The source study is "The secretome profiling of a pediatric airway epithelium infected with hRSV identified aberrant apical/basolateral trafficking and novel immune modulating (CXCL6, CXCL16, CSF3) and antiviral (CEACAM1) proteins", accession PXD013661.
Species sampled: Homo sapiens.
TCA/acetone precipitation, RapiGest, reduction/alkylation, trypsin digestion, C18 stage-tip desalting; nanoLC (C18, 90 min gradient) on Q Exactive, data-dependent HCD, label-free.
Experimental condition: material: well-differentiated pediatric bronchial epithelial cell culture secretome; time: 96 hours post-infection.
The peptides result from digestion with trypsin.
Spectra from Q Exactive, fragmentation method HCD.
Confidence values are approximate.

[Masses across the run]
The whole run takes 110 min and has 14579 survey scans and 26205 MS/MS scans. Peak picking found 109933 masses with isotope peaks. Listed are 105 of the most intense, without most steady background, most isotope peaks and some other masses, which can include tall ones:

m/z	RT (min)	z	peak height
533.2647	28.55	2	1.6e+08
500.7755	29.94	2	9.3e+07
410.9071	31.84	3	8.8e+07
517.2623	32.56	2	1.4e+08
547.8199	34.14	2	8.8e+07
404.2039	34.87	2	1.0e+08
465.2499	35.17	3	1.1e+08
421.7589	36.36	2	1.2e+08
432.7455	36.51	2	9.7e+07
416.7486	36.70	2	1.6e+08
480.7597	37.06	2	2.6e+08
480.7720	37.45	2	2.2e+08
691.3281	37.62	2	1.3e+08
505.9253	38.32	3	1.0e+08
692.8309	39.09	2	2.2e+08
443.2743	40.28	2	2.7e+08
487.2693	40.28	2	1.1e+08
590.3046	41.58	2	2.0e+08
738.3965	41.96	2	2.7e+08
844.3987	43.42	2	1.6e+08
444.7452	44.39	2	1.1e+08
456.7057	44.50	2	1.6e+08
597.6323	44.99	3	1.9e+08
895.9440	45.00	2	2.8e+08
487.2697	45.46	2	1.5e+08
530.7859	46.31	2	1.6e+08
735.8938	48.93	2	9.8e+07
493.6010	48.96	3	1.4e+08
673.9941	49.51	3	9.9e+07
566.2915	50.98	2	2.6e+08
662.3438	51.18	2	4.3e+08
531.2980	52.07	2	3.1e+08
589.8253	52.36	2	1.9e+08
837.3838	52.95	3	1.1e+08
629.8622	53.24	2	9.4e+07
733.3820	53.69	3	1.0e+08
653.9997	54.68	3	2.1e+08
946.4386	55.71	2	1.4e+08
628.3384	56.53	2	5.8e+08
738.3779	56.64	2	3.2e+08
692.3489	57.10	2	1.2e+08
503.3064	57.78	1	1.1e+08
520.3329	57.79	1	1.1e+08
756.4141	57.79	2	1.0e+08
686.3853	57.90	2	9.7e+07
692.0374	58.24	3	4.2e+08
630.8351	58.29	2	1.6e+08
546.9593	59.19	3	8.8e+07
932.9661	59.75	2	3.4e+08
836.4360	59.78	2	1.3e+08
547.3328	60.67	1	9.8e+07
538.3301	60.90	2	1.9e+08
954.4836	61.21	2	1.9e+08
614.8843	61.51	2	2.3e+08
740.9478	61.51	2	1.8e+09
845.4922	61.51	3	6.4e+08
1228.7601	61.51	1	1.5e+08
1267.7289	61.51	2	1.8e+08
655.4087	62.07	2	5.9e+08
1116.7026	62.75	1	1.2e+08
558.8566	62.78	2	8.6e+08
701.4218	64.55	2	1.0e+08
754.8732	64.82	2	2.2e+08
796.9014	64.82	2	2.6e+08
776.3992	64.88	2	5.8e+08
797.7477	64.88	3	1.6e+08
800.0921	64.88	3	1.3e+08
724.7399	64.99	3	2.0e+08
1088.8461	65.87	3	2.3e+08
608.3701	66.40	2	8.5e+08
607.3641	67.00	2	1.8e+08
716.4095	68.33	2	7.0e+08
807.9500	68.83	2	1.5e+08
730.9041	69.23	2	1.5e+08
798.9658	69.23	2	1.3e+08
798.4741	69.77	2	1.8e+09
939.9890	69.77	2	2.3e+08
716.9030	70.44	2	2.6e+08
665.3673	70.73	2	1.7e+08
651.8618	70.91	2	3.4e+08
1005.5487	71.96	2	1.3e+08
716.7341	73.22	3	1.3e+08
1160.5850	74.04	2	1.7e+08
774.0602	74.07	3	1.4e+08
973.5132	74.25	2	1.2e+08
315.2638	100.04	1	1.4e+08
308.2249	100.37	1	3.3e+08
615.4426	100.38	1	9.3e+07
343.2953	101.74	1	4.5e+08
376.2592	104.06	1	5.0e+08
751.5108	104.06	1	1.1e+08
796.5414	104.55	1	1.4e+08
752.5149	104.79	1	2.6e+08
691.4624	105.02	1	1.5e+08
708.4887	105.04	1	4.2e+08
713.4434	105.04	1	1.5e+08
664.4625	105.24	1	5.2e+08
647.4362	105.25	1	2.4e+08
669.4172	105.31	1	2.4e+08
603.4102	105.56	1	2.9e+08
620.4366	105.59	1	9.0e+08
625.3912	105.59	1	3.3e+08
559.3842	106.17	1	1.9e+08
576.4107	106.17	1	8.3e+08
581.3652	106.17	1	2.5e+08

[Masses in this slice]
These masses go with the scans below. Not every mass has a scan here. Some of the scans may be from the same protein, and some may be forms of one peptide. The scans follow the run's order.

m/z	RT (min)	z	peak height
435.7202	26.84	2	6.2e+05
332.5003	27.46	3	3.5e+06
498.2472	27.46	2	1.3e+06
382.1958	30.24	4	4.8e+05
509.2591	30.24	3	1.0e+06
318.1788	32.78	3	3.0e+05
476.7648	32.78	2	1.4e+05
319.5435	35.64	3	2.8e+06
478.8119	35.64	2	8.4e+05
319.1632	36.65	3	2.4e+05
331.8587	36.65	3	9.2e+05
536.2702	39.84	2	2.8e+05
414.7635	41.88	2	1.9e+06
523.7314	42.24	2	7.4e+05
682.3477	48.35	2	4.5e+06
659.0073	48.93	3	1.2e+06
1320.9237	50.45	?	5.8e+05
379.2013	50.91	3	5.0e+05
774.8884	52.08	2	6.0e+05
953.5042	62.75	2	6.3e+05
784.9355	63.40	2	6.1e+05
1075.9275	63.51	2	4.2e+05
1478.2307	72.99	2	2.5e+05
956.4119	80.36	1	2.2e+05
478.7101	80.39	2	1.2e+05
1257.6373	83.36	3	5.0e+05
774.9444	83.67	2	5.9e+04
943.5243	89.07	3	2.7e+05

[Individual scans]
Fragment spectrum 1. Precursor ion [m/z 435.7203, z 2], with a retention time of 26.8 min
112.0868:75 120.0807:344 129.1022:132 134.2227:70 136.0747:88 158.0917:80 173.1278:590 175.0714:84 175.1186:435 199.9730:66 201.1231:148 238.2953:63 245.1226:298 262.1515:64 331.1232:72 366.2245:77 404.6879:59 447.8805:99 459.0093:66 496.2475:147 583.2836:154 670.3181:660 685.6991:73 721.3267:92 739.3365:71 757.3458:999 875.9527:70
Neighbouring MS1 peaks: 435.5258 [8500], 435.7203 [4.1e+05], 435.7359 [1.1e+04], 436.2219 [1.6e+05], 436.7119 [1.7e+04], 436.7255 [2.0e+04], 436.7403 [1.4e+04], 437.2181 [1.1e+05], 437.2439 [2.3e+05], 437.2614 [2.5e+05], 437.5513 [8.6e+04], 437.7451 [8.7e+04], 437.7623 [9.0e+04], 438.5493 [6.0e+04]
Call: no reliable match

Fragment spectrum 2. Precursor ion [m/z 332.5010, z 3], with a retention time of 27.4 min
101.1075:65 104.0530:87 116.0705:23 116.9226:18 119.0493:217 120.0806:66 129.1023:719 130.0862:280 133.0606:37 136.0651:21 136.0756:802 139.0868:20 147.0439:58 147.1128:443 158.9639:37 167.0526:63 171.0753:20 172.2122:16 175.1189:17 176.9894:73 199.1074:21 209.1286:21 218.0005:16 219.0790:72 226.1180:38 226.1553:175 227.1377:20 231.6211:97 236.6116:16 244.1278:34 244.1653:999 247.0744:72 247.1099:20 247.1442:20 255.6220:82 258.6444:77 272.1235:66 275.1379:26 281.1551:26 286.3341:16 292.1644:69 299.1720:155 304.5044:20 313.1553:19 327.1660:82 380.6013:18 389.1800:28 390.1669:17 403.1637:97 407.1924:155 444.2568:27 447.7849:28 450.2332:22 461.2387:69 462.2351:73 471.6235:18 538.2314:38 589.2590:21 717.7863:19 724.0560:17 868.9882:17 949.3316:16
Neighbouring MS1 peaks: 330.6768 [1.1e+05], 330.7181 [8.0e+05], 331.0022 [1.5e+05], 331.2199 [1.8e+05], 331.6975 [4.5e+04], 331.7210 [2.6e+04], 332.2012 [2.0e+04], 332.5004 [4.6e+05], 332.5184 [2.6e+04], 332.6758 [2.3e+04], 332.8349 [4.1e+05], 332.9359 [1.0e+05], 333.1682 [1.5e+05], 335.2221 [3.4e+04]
Call: YKDMVDPK [probable, 95%]
Protein: Sodium- and chloride-dependent neutral and basic amino acid transporter B(0+) (SLC6A14, Q9UN76)
Assigned peaks: Imm-K (101.1075), Imm-M (104.0530), y1-H2O (129.1023), y1-NH3 (130.0862), Imm-Y (136.0756), y1 (147.1128), int. DM-CO (219.0790), y2-H2O (226.1553), y2-NH3 (227.1377), int. KD (244.1278), y2 (244.1653), int. DM (247.0744), b2-NH3 (275.1379), b2 (292.1644), b3-H2O (389.1800), b3-NH3 (390.1669), b3 (407.1924), b4 (538.2314)

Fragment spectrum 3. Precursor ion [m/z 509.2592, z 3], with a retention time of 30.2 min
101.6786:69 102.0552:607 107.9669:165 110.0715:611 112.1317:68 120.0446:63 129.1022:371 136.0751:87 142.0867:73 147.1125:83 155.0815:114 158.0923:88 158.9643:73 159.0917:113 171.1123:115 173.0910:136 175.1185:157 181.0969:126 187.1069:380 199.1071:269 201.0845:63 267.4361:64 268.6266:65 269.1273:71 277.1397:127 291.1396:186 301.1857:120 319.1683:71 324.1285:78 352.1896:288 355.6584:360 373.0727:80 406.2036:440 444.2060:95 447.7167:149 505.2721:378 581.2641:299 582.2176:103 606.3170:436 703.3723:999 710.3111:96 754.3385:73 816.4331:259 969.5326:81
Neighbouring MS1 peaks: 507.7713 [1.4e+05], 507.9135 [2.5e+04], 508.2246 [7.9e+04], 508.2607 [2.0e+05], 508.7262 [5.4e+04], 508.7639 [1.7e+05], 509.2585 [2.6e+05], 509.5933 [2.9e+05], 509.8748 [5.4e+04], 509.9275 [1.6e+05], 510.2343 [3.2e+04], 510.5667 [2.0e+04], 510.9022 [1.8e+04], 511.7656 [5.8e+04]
Call: KEADHEIPTVSGSR [confident, 99%]
Protein: Sodium- and chloride-dependent neutral and basic amino acid transporter B(0+) (SLC6A14, Q9UN76)
Assigned peaks: Imm-E (102.0552), Imm-H (110.0715), y1-NH3 (158.0923), int. PT-CO (171.1123), int. EA-CO (173.0910), y1 (175.1185), int. PT-H2O (181.0969), int. VS (187.1069), int. PT (199.1071), int. EA (201.0845), b5 2+ (291.1396), a3 (301.1857), y3 (319.1683), int. ADH (324.1285), y7 2+ (352.1896), b6 2+ (355.6584), y4 (406.2036), b4 (444.2060), y5 (505.2721), b5 (581.2641), y6 (606.3170), y7 (703.3723), b6 (710.3111)

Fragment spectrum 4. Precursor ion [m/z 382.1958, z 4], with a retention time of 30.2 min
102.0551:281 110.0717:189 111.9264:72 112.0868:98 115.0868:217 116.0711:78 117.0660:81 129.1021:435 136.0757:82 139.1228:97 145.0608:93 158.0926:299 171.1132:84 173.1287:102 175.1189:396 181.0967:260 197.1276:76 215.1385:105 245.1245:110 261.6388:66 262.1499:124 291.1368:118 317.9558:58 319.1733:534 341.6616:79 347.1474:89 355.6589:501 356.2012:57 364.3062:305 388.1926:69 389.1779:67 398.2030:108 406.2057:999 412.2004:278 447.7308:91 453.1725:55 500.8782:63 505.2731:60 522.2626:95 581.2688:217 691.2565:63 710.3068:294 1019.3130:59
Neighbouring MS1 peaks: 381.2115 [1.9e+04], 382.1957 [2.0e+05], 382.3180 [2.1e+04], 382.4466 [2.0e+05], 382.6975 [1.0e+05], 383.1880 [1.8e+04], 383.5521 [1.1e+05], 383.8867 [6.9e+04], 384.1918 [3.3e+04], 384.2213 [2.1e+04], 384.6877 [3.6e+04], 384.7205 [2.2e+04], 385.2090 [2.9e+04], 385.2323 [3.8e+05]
Same neutral mass as scan 3, at another charge and at about the same time. Recurring here: scan 3's b5, b5 2+, b6, b6 2+, y1, y3, y4 and y5.
Call: KEADHEIPTVSGSR [confident, 99%]
Protein: Sodium- and chloride-dependent neutral and basic amino acid transporter B(0+) (SLC6A14, Q9UN76)
Assigned peaks: Imm-E (102.0551), Imm-H (110.0717), Imm-R-NH3 (112.0868), int. SG-CO (117.0660), int. SG (145.0608), y1-NH3 (158.0926), y1 (175.1189), y2-NH3 (245.1245), y2 (262.1499), b5 2+ (291.1368), y3 (319.1733), b6-NH3 2+ (347.1474), b6 2+ (355.6589), y4-H2O (388.1926), y4-NH3 (389.1779), y4 (406.2057), b7 2+ (412.2004), int. EADH (453.1725), y5 (505.2731), b5 (581.2688), b6 (710.3068)

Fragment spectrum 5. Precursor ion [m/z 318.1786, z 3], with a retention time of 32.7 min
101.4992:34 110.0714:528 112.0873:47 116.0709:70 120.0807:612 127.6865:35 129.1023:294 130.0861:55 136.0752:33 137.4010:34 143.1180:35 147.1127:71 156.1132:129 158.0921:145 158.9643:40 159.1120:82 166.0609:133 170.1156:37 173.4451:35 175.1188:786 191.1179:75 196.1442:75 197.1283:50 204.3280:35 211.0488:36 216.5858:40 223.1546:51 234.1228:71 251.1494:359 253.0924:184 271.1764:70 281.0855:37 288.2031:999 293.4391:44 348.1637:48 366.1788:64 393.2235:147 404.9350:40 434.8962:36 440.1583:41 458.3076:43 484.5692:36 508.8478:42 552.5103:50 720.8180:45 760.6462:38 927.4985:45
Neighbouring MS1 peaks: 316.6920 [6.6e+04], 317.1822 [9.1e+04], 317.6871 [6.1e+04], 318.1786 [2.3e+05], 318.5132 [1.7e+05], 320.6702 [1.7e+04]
Call: LHDEGIIR [confident, 98%]
Protein: Alpha-N-acetylgalactosaminide alpha-2,6-sialyltransferase 1 (ST6GALNAC1, Q9NSC7)
Assigned peaks: Imm-H (110.0714), Imm-R-NH3 (112.0873), y1-NH3 (158.0921), y1 (175.1188), a2 (223.1546), b2 (251.1494), int. HD (253.0924), y2-NH3 (271.1764), y2 (288.2031), b3-H2O (348.1637), b3 (366.1788), y4 (458.3076)

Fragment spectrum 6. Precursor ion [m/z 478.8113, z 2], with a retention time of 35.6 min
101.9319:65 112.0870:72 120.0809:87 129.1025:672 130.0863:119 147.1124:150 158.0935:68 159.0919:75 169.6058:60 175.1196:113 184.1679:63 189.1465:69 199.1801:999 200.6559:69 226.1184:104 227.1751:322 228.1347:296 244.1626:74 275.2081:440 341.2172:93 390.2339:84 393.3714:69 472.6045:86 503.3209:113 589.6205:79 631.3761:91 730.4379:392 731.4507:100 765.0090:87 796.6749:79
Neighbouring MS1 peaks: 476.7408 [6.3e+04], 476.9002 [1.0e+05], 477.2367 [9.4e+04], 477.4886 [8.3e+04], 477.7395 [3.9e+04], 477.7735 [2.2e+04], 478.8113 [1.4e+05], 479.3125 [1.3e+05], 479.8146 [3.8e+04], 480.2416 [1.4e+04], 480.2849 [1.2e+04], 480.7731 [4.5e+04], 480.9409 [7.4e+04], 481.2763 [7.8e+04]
Call: LIVQLDKK [confident, 99%]
Protein: Sodium-dependent phosphate transport protein 2B (SLC34A2, O95436)
Assigned peaks: y1-H2O (129.1025), y1-NH3 (130.0863), y1 (147.1124), a2 (199.1801), b2 (227.1751), int. VQ (228.1347), y2 (275.2081), int. IVQ (341.2172), y3 (390.2339), y4 (503.3209), y5 (631.3761), y6 (730.4379)

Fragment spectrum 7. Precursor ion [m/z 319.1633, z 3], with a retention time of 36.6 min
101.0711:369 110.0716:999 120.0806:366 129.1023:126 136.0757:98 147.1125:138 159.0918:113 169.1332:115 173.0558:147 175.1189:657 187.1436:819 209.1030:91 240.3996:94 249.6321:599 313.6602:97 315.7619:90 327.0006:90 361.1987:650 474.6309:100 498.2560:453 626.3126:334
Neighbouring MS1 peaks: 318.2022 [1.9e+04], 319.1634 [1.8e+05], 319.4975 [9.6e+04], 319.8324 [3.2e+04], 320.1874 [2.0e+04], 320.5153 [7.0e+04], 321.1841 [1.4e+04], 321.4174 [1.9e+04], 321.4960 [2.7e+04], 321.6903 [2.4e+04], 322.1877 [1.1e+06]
Call: TLDGAHWR [confident, 98%]
Protein: Alpha-N-acetylgalactosaminide alpha-2,6-sialyltransferase 1 (ST6GALNAC1, Q9NSC7)
Assigned peaks: Imm-H (110.0716), Imm-W (159.0918), int. DG (173.0558), y1 (175.1189), a2 (187.1436), int. AH (209.1030), y3 2+ (249.6321), y5 2+ (313.6602), y2 (361.1987), y3 (498.2560), y5 (626.3126)

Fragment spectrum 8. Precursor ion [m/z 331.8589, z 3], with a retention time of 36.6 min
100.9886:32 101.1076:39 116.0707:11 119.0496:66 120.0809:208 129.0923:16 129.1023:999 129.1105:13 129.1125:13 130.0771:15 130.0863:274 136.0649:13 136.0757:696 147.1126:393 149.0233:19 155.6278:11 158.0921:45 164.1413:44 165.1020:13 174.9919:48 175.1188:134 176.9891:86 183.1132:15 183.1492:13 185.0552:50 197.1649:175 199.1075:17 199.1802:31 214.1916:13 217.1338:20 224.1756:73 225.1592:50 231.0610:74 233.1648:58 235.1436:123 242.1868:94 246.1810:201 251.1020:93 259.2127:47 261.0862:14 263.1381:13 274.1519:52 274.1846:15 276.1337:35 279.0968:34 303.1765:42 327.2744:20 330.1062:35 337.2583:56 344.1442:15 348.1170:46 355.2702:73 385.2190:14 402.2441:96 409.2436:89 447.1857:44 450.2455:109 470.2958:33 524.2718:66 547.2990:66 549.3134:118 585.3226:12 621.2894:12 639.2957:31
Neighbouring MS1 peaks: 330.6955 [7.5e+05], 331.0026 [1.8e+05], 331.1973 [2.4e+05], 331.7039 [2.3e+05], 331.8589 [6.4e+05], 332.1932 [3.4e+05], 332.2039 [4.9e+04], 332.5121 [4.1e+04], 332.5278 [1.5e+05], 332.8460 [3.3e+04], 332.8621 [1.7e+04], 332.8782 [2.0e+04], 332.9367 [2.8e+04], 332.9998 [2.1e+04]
Call: unassigned

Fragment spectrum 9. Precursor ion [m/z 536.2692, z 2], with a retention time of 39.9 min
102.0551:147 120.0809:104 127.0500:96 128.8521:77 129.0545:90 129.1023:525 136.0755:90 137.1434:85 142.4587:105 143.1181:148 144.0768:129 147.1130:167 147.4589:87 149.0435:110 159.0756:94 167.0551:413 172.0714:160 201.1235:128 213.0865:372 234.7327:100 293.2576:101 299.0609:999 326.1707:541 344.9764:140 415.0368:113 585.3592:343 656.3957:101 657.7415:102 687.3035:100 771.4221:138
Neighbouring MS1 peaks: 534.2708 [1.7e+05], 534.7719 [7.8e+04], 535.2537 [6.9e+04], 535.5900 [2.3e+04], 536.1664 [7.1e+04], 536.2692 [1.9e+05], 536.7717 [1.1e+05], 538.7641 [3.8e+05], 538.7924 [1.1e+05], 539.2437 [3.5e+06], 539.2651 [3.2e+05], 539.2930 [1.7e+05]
Call: NGEDAPDLLK [confident, 99%]
Protein: Sodium-dependent phosphate transport protein 2B (SLC34A2, O95436)
Assigned peaks: Imm-E (102.0551), y1-H2O (129.1023), a2 (144.0768), y1 (147.1130), b2 (172.0714), y5 (585.3592), y6 (656.3957), y7 (771.4221)

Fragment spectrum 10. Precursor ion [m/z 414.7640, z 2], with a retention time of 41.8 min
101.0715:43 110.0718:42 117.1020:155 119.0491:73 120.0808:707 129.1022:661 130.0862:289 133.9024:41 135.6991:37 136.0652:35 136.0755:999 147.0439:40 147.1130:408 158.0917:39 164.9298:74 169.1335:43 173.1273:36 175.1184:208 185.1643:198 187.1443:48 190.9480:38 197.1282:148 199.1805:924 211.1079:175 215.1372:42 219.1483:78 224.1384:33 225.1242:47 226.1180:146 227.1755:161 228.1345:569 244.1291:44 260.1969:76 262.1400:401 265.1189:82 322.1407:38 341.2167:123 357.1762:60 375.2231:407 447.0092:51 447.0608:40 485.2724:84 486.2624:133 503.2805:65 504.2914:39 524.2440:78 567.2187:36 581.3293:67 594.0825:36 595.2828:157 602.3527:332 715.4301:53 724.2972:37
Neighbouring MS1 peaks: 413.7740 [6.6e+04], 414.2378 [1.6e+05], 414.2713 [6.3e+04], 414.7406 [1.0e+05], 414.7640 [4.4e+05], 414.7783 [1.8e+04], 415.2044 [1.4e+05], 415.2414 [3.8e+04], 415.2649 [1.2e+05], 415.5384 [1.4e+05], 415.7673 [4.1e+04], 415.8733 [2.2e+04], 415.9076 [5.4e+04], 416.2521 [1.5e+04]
Relative to scan 6, the neutral mass is about 128.09 Da lighter. Shared peaks include scan 6's b2 and y1. Moved by the same mass: that scan's y3 to 262.1400 (y2 here), y4 to 375.2231 (y3 here), y5 to 503.2805 (y4 here), y6 to 602.3527 (y5 here).
Call: LIVQLDK [confident, 99%]
Protein: Sodium-dependent phosphate transport protein 2B (SLC34A2, O95436)
Assigned peaks: Imm-Q (101.0715), y1-H2O (129.1022), y1-NH3 (130.0862), y1 (147.1130), a2 (199.1805), b2 (227.1755), y2-H2O (244.1291), y2 (262.1400), int. IVQ (341.2167), int. QLD (357.1762), y3 (375.2231), y4-H2O (485.2724), y4-NH3 (486.2624), y4 (503.2805), y5 (602.3527), y6 (715.4301)

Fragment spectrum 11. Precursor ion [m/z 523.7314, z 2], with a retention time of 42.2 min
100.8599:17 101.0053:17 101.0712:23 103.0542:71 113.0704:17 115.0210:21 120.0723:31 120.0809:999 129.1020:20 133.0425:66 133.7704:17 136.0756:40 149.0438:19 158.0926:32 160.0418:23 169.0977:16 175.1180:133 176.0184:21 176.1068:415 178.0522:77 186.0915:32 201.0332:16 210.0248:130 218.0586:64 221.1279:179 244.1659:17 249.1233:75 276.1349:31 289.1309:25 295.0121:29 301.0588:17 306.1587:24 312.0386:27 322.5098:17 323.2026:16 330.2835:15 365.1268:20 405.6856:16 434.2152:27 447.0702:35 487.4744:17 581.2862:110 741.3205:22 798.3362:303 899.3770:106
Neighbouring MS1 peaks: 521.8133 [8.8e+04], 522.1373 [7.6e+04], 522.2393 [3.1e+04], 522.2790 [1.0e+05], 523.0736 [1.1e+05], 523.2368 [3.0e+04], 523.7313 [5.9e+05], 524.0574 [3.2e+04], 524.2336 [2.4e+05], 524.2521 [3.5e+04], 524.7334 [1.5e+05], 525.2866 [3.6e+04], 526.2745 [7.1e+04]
Call: FTGC(cam)FQMR [confident, 99%]
Protein: Sodium-dependent phosphate transport protein 2B (SLC34A2, O95436)
Assigned peaks: Imm-Q (101.0712), Imm-F (120.0809), Imm-C(cam) (133.0425), y1-NH3 (158.0926), y1 (175.1180), int. GC(cam) (218.0586), a2 (221.1279), b2 (249.1233), int. FQ (276.1349), y2-NH3 (289.1309), y2 (306.1587), int. GC(cam)F (365.1268), y3 (434.2152), y4 (581.2862), y5 (741.3205), y6 (798.3362), y7 (899.3770)

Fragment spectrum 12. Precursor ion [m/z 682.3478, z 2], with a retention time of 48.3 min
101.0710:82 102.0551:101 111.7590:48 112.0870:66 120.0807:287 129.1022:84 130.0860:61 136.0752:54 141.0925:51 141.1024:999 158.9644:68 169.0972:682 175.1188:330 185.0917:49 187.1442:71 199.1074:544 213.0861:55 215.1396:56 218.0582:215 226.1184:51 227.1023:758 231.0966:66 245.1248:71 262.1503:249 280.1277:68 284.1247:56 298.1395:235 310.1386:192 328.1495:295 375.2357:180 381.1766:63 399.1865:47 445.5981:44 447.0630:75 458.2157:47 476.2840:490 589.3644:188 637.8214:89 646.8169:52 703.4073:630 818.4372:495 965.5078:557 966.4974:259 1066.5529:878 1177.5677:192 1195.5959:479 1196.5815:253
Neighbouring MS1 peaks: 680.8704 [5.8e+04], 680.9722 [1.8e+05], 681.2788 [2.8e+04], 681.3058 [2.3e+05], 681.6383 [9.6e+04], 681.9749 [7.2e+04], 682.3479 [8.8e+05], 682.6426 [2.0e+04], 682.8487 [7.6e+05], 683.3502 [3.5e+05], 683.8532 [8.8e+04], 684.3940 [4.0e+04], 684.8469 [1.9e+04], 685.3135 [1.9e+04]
Call: APETFDNITISR [confident, 99%]
Protein: Sodium-dependent phosphate transport protein 2B (SLC34A2, O95436)
Assigned peaks: Imm-E (102.0551), Imm-R-NH3 (112.0870), Imm-F (120.0807), a2 (141.1024), b2 (169.0972), y1 (175.1188), int. IT-CO (187.1442), int. PE-CO (199.1074), int. ET-H2O (213.0861), int. IT (215.1396), int. PE (227.1023), int. ET (231.0966), y2-NH3 (245.1248), y2 (262.1503), b3-H2O (280.1277), b3 (298.1395), int. PET-H2O (310.1386), int. PET (328.1495), y3 (375.2357), b4-H2O (381.1766), b4 (399.1865), y4 (476.2840), y5 (589.3644), y11-H2O 2+ (637.8214), y6 (703.4073), y7 (818.4372), y8 (965.5078), y9 (1066.5529), y10 (1195.5959)

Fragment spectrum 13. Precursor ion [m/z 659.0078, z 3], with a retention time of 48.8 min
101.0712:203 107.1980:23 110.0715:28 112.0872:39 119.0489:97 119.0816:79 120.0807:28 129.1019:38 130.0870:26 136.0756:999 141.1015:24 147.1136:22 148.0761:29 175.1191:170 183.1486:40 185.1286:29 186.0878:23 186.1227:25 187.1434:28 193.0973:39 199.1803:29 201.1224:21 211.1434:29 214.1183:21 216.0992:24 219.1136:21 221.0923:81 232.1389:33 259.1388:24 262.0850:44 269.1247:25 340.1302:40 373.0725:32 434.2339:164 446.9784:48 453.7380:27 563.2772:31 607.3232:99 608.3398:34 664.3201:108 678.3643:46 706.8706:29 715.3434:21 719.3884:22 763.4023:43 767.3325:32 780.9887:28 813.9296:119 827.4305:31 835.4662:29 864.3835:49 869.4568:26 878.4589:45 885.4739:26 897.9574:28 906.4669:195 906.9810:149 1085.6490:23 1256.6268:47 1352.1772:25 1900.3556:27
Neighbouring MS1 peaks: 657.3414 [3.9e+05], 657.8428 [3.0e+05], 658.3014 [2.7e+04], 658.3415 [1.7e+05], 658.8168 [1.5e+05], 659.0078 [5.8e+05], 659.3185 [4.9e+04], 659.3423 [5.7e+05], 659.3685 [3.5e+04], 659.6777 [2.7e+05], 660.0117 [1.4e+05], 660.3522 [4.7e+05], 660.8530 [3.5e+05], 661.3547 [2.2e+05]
Call: no confident match

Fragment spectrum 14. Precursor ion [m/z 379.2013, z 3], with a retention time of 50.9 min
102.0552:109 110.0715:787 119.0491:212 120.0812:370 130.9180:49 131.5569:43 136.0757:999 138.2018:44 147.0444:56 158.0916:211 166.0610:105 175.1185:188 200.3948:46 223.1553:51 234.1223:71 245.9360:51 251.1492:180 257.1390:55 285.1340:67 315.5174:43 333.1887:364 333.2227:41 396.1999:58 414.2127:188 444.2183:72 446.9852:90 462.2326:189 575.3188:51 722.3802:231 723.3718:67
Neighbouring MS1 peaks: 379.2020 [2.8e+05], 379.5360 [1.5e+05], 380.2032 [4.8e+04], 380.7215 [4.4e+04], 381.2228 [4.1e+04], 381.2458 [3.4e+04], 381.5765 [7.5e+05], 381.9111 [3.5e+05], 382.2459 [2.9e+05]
Call: YLHFLEGTR [confident, 99%]
Protein: Alpha-N-acetylgalactosaminide alpha-2,6-sialyltransferase 1 (ST6GALNAC1, Q9NSC7)
Assigned peaks: Imm-E (102.0552), Imm-H (110.0715), Imm-F (120.0812), Imm-Y (136.0757), y1-NH3 (158.0916), y1 (175.1185), int. LH-CO (223.1553), int. LH (251.1492), int. HF-CO (257.1390), int. HF (285.1340), y3 (333.1887), b3-H2O (396.1999), b3 (414.2127), y4-H2O (444.2183), y4 (462.2326), y5 (575.3188), y6 (722.3802)

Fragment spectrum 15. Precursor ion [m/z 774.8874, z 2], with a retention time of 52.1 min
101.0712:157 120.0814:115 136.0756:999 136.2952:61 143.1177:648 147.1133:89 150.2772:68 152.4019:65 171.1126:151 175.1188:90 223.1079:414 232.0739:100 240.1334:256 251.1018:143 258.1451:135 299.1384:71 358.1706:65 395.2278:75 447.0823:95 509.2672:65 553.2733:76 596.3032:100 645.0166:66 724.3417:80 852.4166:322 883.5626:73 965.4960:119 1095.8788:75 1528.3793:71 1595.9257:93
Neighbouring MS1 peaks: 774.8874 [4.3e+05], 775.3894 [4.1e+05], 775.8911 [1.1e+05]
Call: GISYYIGAQSNFTK [confident, 99%]
Protein: Sodium- and chloride-dependent neutral and basic amino acid transporter B(0+) (SLC6A14, Q9UN76)
Assigned peaks: Imm-Q (101.0712), Imm-F (120.0814), Imm-Y (136.0756), a2 (143.1177), y1 (147.1133), b2 (171.1126), int. SY-CO (223.1079), b3-H2O (240.1334), int. SY (251.1018), b3 (258.1451), y3 (395.2278), y4 (509.2672), y5 (596.3032), y8 (852.4166), y9 (965.4960)

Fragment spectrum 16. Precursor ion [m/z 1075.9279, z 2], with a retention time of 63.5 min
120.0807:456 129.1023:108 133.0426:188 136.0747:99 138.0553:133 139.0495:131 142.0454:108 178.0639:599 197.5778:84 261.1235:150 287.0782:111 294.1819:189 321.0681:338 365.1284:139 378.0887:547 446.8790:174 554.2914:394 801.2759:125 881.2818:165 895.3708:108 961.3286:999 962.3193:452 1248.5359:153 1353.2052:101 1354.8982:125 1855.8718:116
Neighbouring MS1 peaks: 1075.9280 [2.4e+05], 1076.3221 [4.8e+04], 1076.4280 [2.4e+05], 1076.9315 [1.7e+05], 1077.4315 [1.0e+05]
Call: C(cam)C(cam)GFTNYTDFEDSPYFK [probable, 90%]
Protein: Tetraspanin-1 (TSPAN1, O60635)
Assigned peaks: Imm-F (120.0807), y1-H2O (129.1023), a1 (133.0426), Imm-Y (136.0747), y2 (294.1819), b2 (321.0681), int. C(cam)GF (365.1284), b3 (378.0887), y4 (554.2914), y10 (1248.5359)

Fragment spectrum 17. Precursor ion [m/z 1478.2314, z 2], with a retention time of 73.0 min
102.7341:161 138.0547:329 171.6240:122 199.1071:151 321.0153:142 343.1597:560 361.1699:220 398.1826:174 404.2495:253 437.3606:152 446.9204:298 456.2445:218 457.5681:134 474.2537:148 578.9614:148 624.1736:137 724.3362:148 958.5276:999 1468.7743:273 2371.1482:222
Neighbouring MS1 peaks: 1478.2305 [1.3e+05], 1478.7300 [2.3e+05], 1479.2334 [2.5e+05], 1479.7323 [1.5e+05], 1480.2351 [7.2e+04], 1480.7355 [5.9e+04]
Call: STATLIDEPTEVDDPWNLPTLQDSGIK [possible, 60%]
Protein: Sodium-dependent phosphate transport protein 2B (SLC34A2, O95436), if the peptide is right
Assigned peaks: int. PT (199.1071), b4-H2O (343.1597), b4 (361.1699), int. PWN (398.1826), y4 (404.2495), b5-H2O (456.2445), b5 (474.2537), y13 (1468.7743)

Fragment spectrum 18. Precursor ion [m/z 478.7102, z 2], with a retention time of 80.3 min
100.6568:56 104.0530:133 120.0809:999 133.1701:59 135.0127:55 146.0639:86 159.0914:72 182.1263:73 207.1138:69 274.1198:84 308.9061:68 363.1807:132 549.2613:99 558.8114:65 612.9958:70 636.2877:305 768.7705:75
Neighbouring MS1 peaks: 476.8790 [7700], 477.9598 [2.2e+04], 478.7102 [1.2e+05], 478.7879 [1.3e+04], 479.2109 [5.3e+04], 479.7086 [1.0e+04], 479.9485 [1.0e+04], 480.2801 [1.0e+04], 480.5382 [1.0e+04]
Call: (ac)-MFSWMGR [confident, 99%]
Protein: EH domain-containing protein 4 (EHD4, Q9H223)
Assigned peaks: Imm-M (104.0530), Imm-F (120.0809), a1 (146.0639), Imm-W (159.0914), int. SW (274.1198), y3 (363.1807), y4 (549.2613), y5 (636.2877)

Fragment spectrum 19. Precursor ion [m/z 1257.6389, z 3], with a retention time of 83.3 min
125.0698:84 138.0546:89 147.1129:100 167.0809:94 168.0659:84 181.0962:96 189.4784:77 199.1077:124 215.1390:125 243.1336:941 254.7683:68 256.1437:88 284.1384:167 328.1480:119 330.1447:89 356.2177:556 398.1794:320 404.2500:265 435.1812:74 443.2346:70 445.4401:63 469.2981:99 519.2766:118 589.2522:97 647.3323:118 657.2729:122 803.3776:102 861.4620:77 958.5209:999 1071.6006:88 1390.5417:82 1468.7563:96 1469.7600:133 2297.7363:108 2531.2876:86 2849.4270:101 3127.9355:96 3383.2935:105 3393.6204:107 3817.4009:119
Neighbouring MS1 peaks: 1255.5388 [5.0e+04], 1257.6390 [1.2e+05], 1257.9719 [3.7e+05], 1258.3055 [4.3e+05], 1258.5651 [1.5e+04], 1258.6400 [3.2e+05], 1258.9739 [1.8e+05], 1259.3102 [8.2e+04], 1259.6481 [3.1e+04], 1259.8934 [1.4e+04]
Call: IELLPSYSTATLIDEPTEVDDPWNLPTLQDSGIK [probable, 90%]
Protein: Sodium-dependent phosphate transport protein 2B (SLC34A2, O95436)
Assigned peaks: y1 (147.1129), int. PT-H2O (181.0962), int. PT (199.1077), a2 (215.1390), b2 (243.1336), int. PW-CO (256.1437), int. PW (284.1384), int. EPT (328.1480), b3 (356.2177), int. PWN (398.1794), y4 (404.2500), b4 (469.2981), y5 (519.2766), y6 (647.3323), int. PTEVDD (657.2729), y8 (861.4620), y9 (958.5209), y10 (1071.6006)

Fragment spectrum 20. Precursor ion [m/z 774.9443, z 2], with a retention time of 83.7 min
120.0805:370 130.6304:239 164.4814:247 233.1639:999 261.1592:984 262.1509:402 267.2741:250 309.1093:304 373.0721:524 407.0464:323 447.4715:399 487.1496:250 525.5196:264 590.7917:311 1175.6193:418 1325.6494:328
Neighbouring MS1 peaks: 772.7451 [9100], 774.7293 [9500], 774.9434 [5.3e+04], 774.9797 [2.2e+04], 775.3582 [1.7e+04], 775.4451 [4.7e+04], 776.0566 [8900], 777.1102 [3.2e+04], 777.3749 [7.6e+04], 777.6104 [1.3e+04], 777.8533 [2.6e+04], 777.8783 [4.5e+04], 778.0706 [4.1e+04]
Call: LFLPNLTLFLDSR [probable, 90%]
Protein: Alpha-N-acetylgalactosaminide alpha-2,6-sialyltransferase 1 (ST6GALNAC1, Q9NSC7)
Assigned peaks: Imm-F (120.0805), a2 (233.1639), b2 (261.1592), y2 (262.1509), y10 (1175.6193)

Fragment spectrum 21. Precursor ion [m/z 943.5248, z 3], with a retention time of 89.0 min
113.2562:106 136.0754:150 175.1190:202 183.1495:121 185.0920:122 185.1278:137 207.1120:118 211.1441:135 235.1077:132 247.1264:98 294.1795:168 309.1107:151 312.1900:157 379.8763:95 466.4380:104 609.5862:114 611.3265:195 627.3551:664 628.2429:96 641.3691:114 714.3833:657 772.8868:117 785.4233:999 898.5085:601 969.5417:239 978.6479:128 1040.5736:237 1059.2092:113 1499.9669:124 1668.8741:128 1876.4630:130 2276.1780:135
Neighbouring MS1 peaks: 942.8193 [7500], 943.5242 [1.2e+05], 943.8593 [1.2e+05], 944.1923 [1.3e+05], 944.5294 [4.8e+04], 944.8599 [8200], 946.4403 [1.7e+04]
Call: AYPLTLGSNIGTTTTAILAALASPGNALR [probable, 90%]
Protein: Sodium-dependent phosphate transport protein 2B (SLC34A2, O95436)
Assigned peaks: Imm-Y (136.0754), y1 (175.1190), int. PL-CO (183.1495), int. SP (185.0920), int. AI (185.1278), a2 (207.1120), int. PL (211.1441), b2 (235.1077), int. PLT-H2O (294.1795), int. PLT (312.1900), y6 (627.3551), b6-H2O (641.3691), y7 (714.3833), y8 (785.4233), y9 (898.5085), y10 (969.5417), y11 (1040.5736)

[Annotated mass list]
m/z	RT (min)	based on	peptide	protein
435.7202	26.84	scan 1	no label	-
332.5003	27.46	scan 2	YKDMVDPK	SLC6A14
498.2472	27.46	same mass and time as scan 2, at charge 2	YKDMVDPK	SLC6A14
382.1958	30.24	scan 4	KEADHEIPTVSGSR	SLC6A14
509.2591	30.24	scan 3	KEADHEIPTVSGSR	SLC6A14
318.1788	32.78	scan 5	LHDEGIIR	ST6GALNAC1
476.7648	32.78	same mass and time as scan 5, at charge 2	LHDEGIIR	ST6GALNAC1
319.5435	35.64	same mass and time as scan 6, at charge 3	LIVQLDKK	SLC34A2
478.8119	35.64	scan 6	LIVQLDKK	SLC34A2
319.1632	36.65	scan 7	TLDGAHWR	ST6GALNAC1
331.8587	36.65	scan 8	no label	-
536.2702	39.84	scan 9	NGEDAPDLLK	SLC34A2
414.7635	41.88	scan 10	LIVQLDK	SLC34A2
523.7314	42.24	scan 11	FTGC(cam)FQMR	SLC34A2
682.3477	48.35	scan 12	APETFDNITISR	SLC34A2
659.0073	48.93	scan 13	no label	-
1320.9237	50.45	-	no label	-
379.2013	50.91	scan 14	YLHFLEGTR	ST6GALNAC1
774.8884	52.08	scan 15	GISYYIGAQSNFTK	SLC6A14
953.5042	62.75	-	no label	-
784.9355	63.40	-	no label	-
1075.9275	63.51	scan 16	C(cam)C(cam)GFTNYTDFEDSPYFK	TSPAN1
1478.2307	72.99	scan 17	STATLIDEPTEVDDPWNLPTLQDSGIK (uncertain)	SLC34A2, if the peptide is right
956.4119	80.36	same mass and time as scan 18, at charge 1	(ac)-MFSWMGR	EHD4
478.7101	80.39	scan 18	(ac)-MFSWMGR	EHD4
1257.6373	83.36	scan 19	IELLPSYSTATLIDEPTEVDDPWNLPTLQDSGIK	SLC34A2
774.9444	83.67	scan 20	LFLPNLTLFLDSR	ST6GALNAC1
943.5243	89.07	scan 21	AYPLTLGSNIGTTTTAILAALASPGNALR	SLC34A2

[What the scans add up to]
- Scans 2, 3, 4 and 15: 3 peptides of Sodium- and chloride-dependent neutral and basic amino acid transporter B(0+) (SLC6A14, Q9UN76). These scans cover residues 292-305 and 618-639 of its 642 residues.
- Scans 5, 7, 14 and 20: 4 peptides of Alpha-N-acetylgalactosaminide alpha-2,6-sialyltransferase 1 (ST6GALNAC1, Q9NSC7). These scans cover residues 296-308, 441-449, 508-515 and 579-586 of its 600 residues.
- Scans 6, 9, 10, 11, 12, 19 and 21: 7 peptides of Sodium-dependent phosphate transport protein 2B (SLC34A2, O95436). These scans cover residues 48-81, 256-265, 274-281, 454-482, 610-617 and 661-672 of its 690 residues. Scan 17 may belong here too.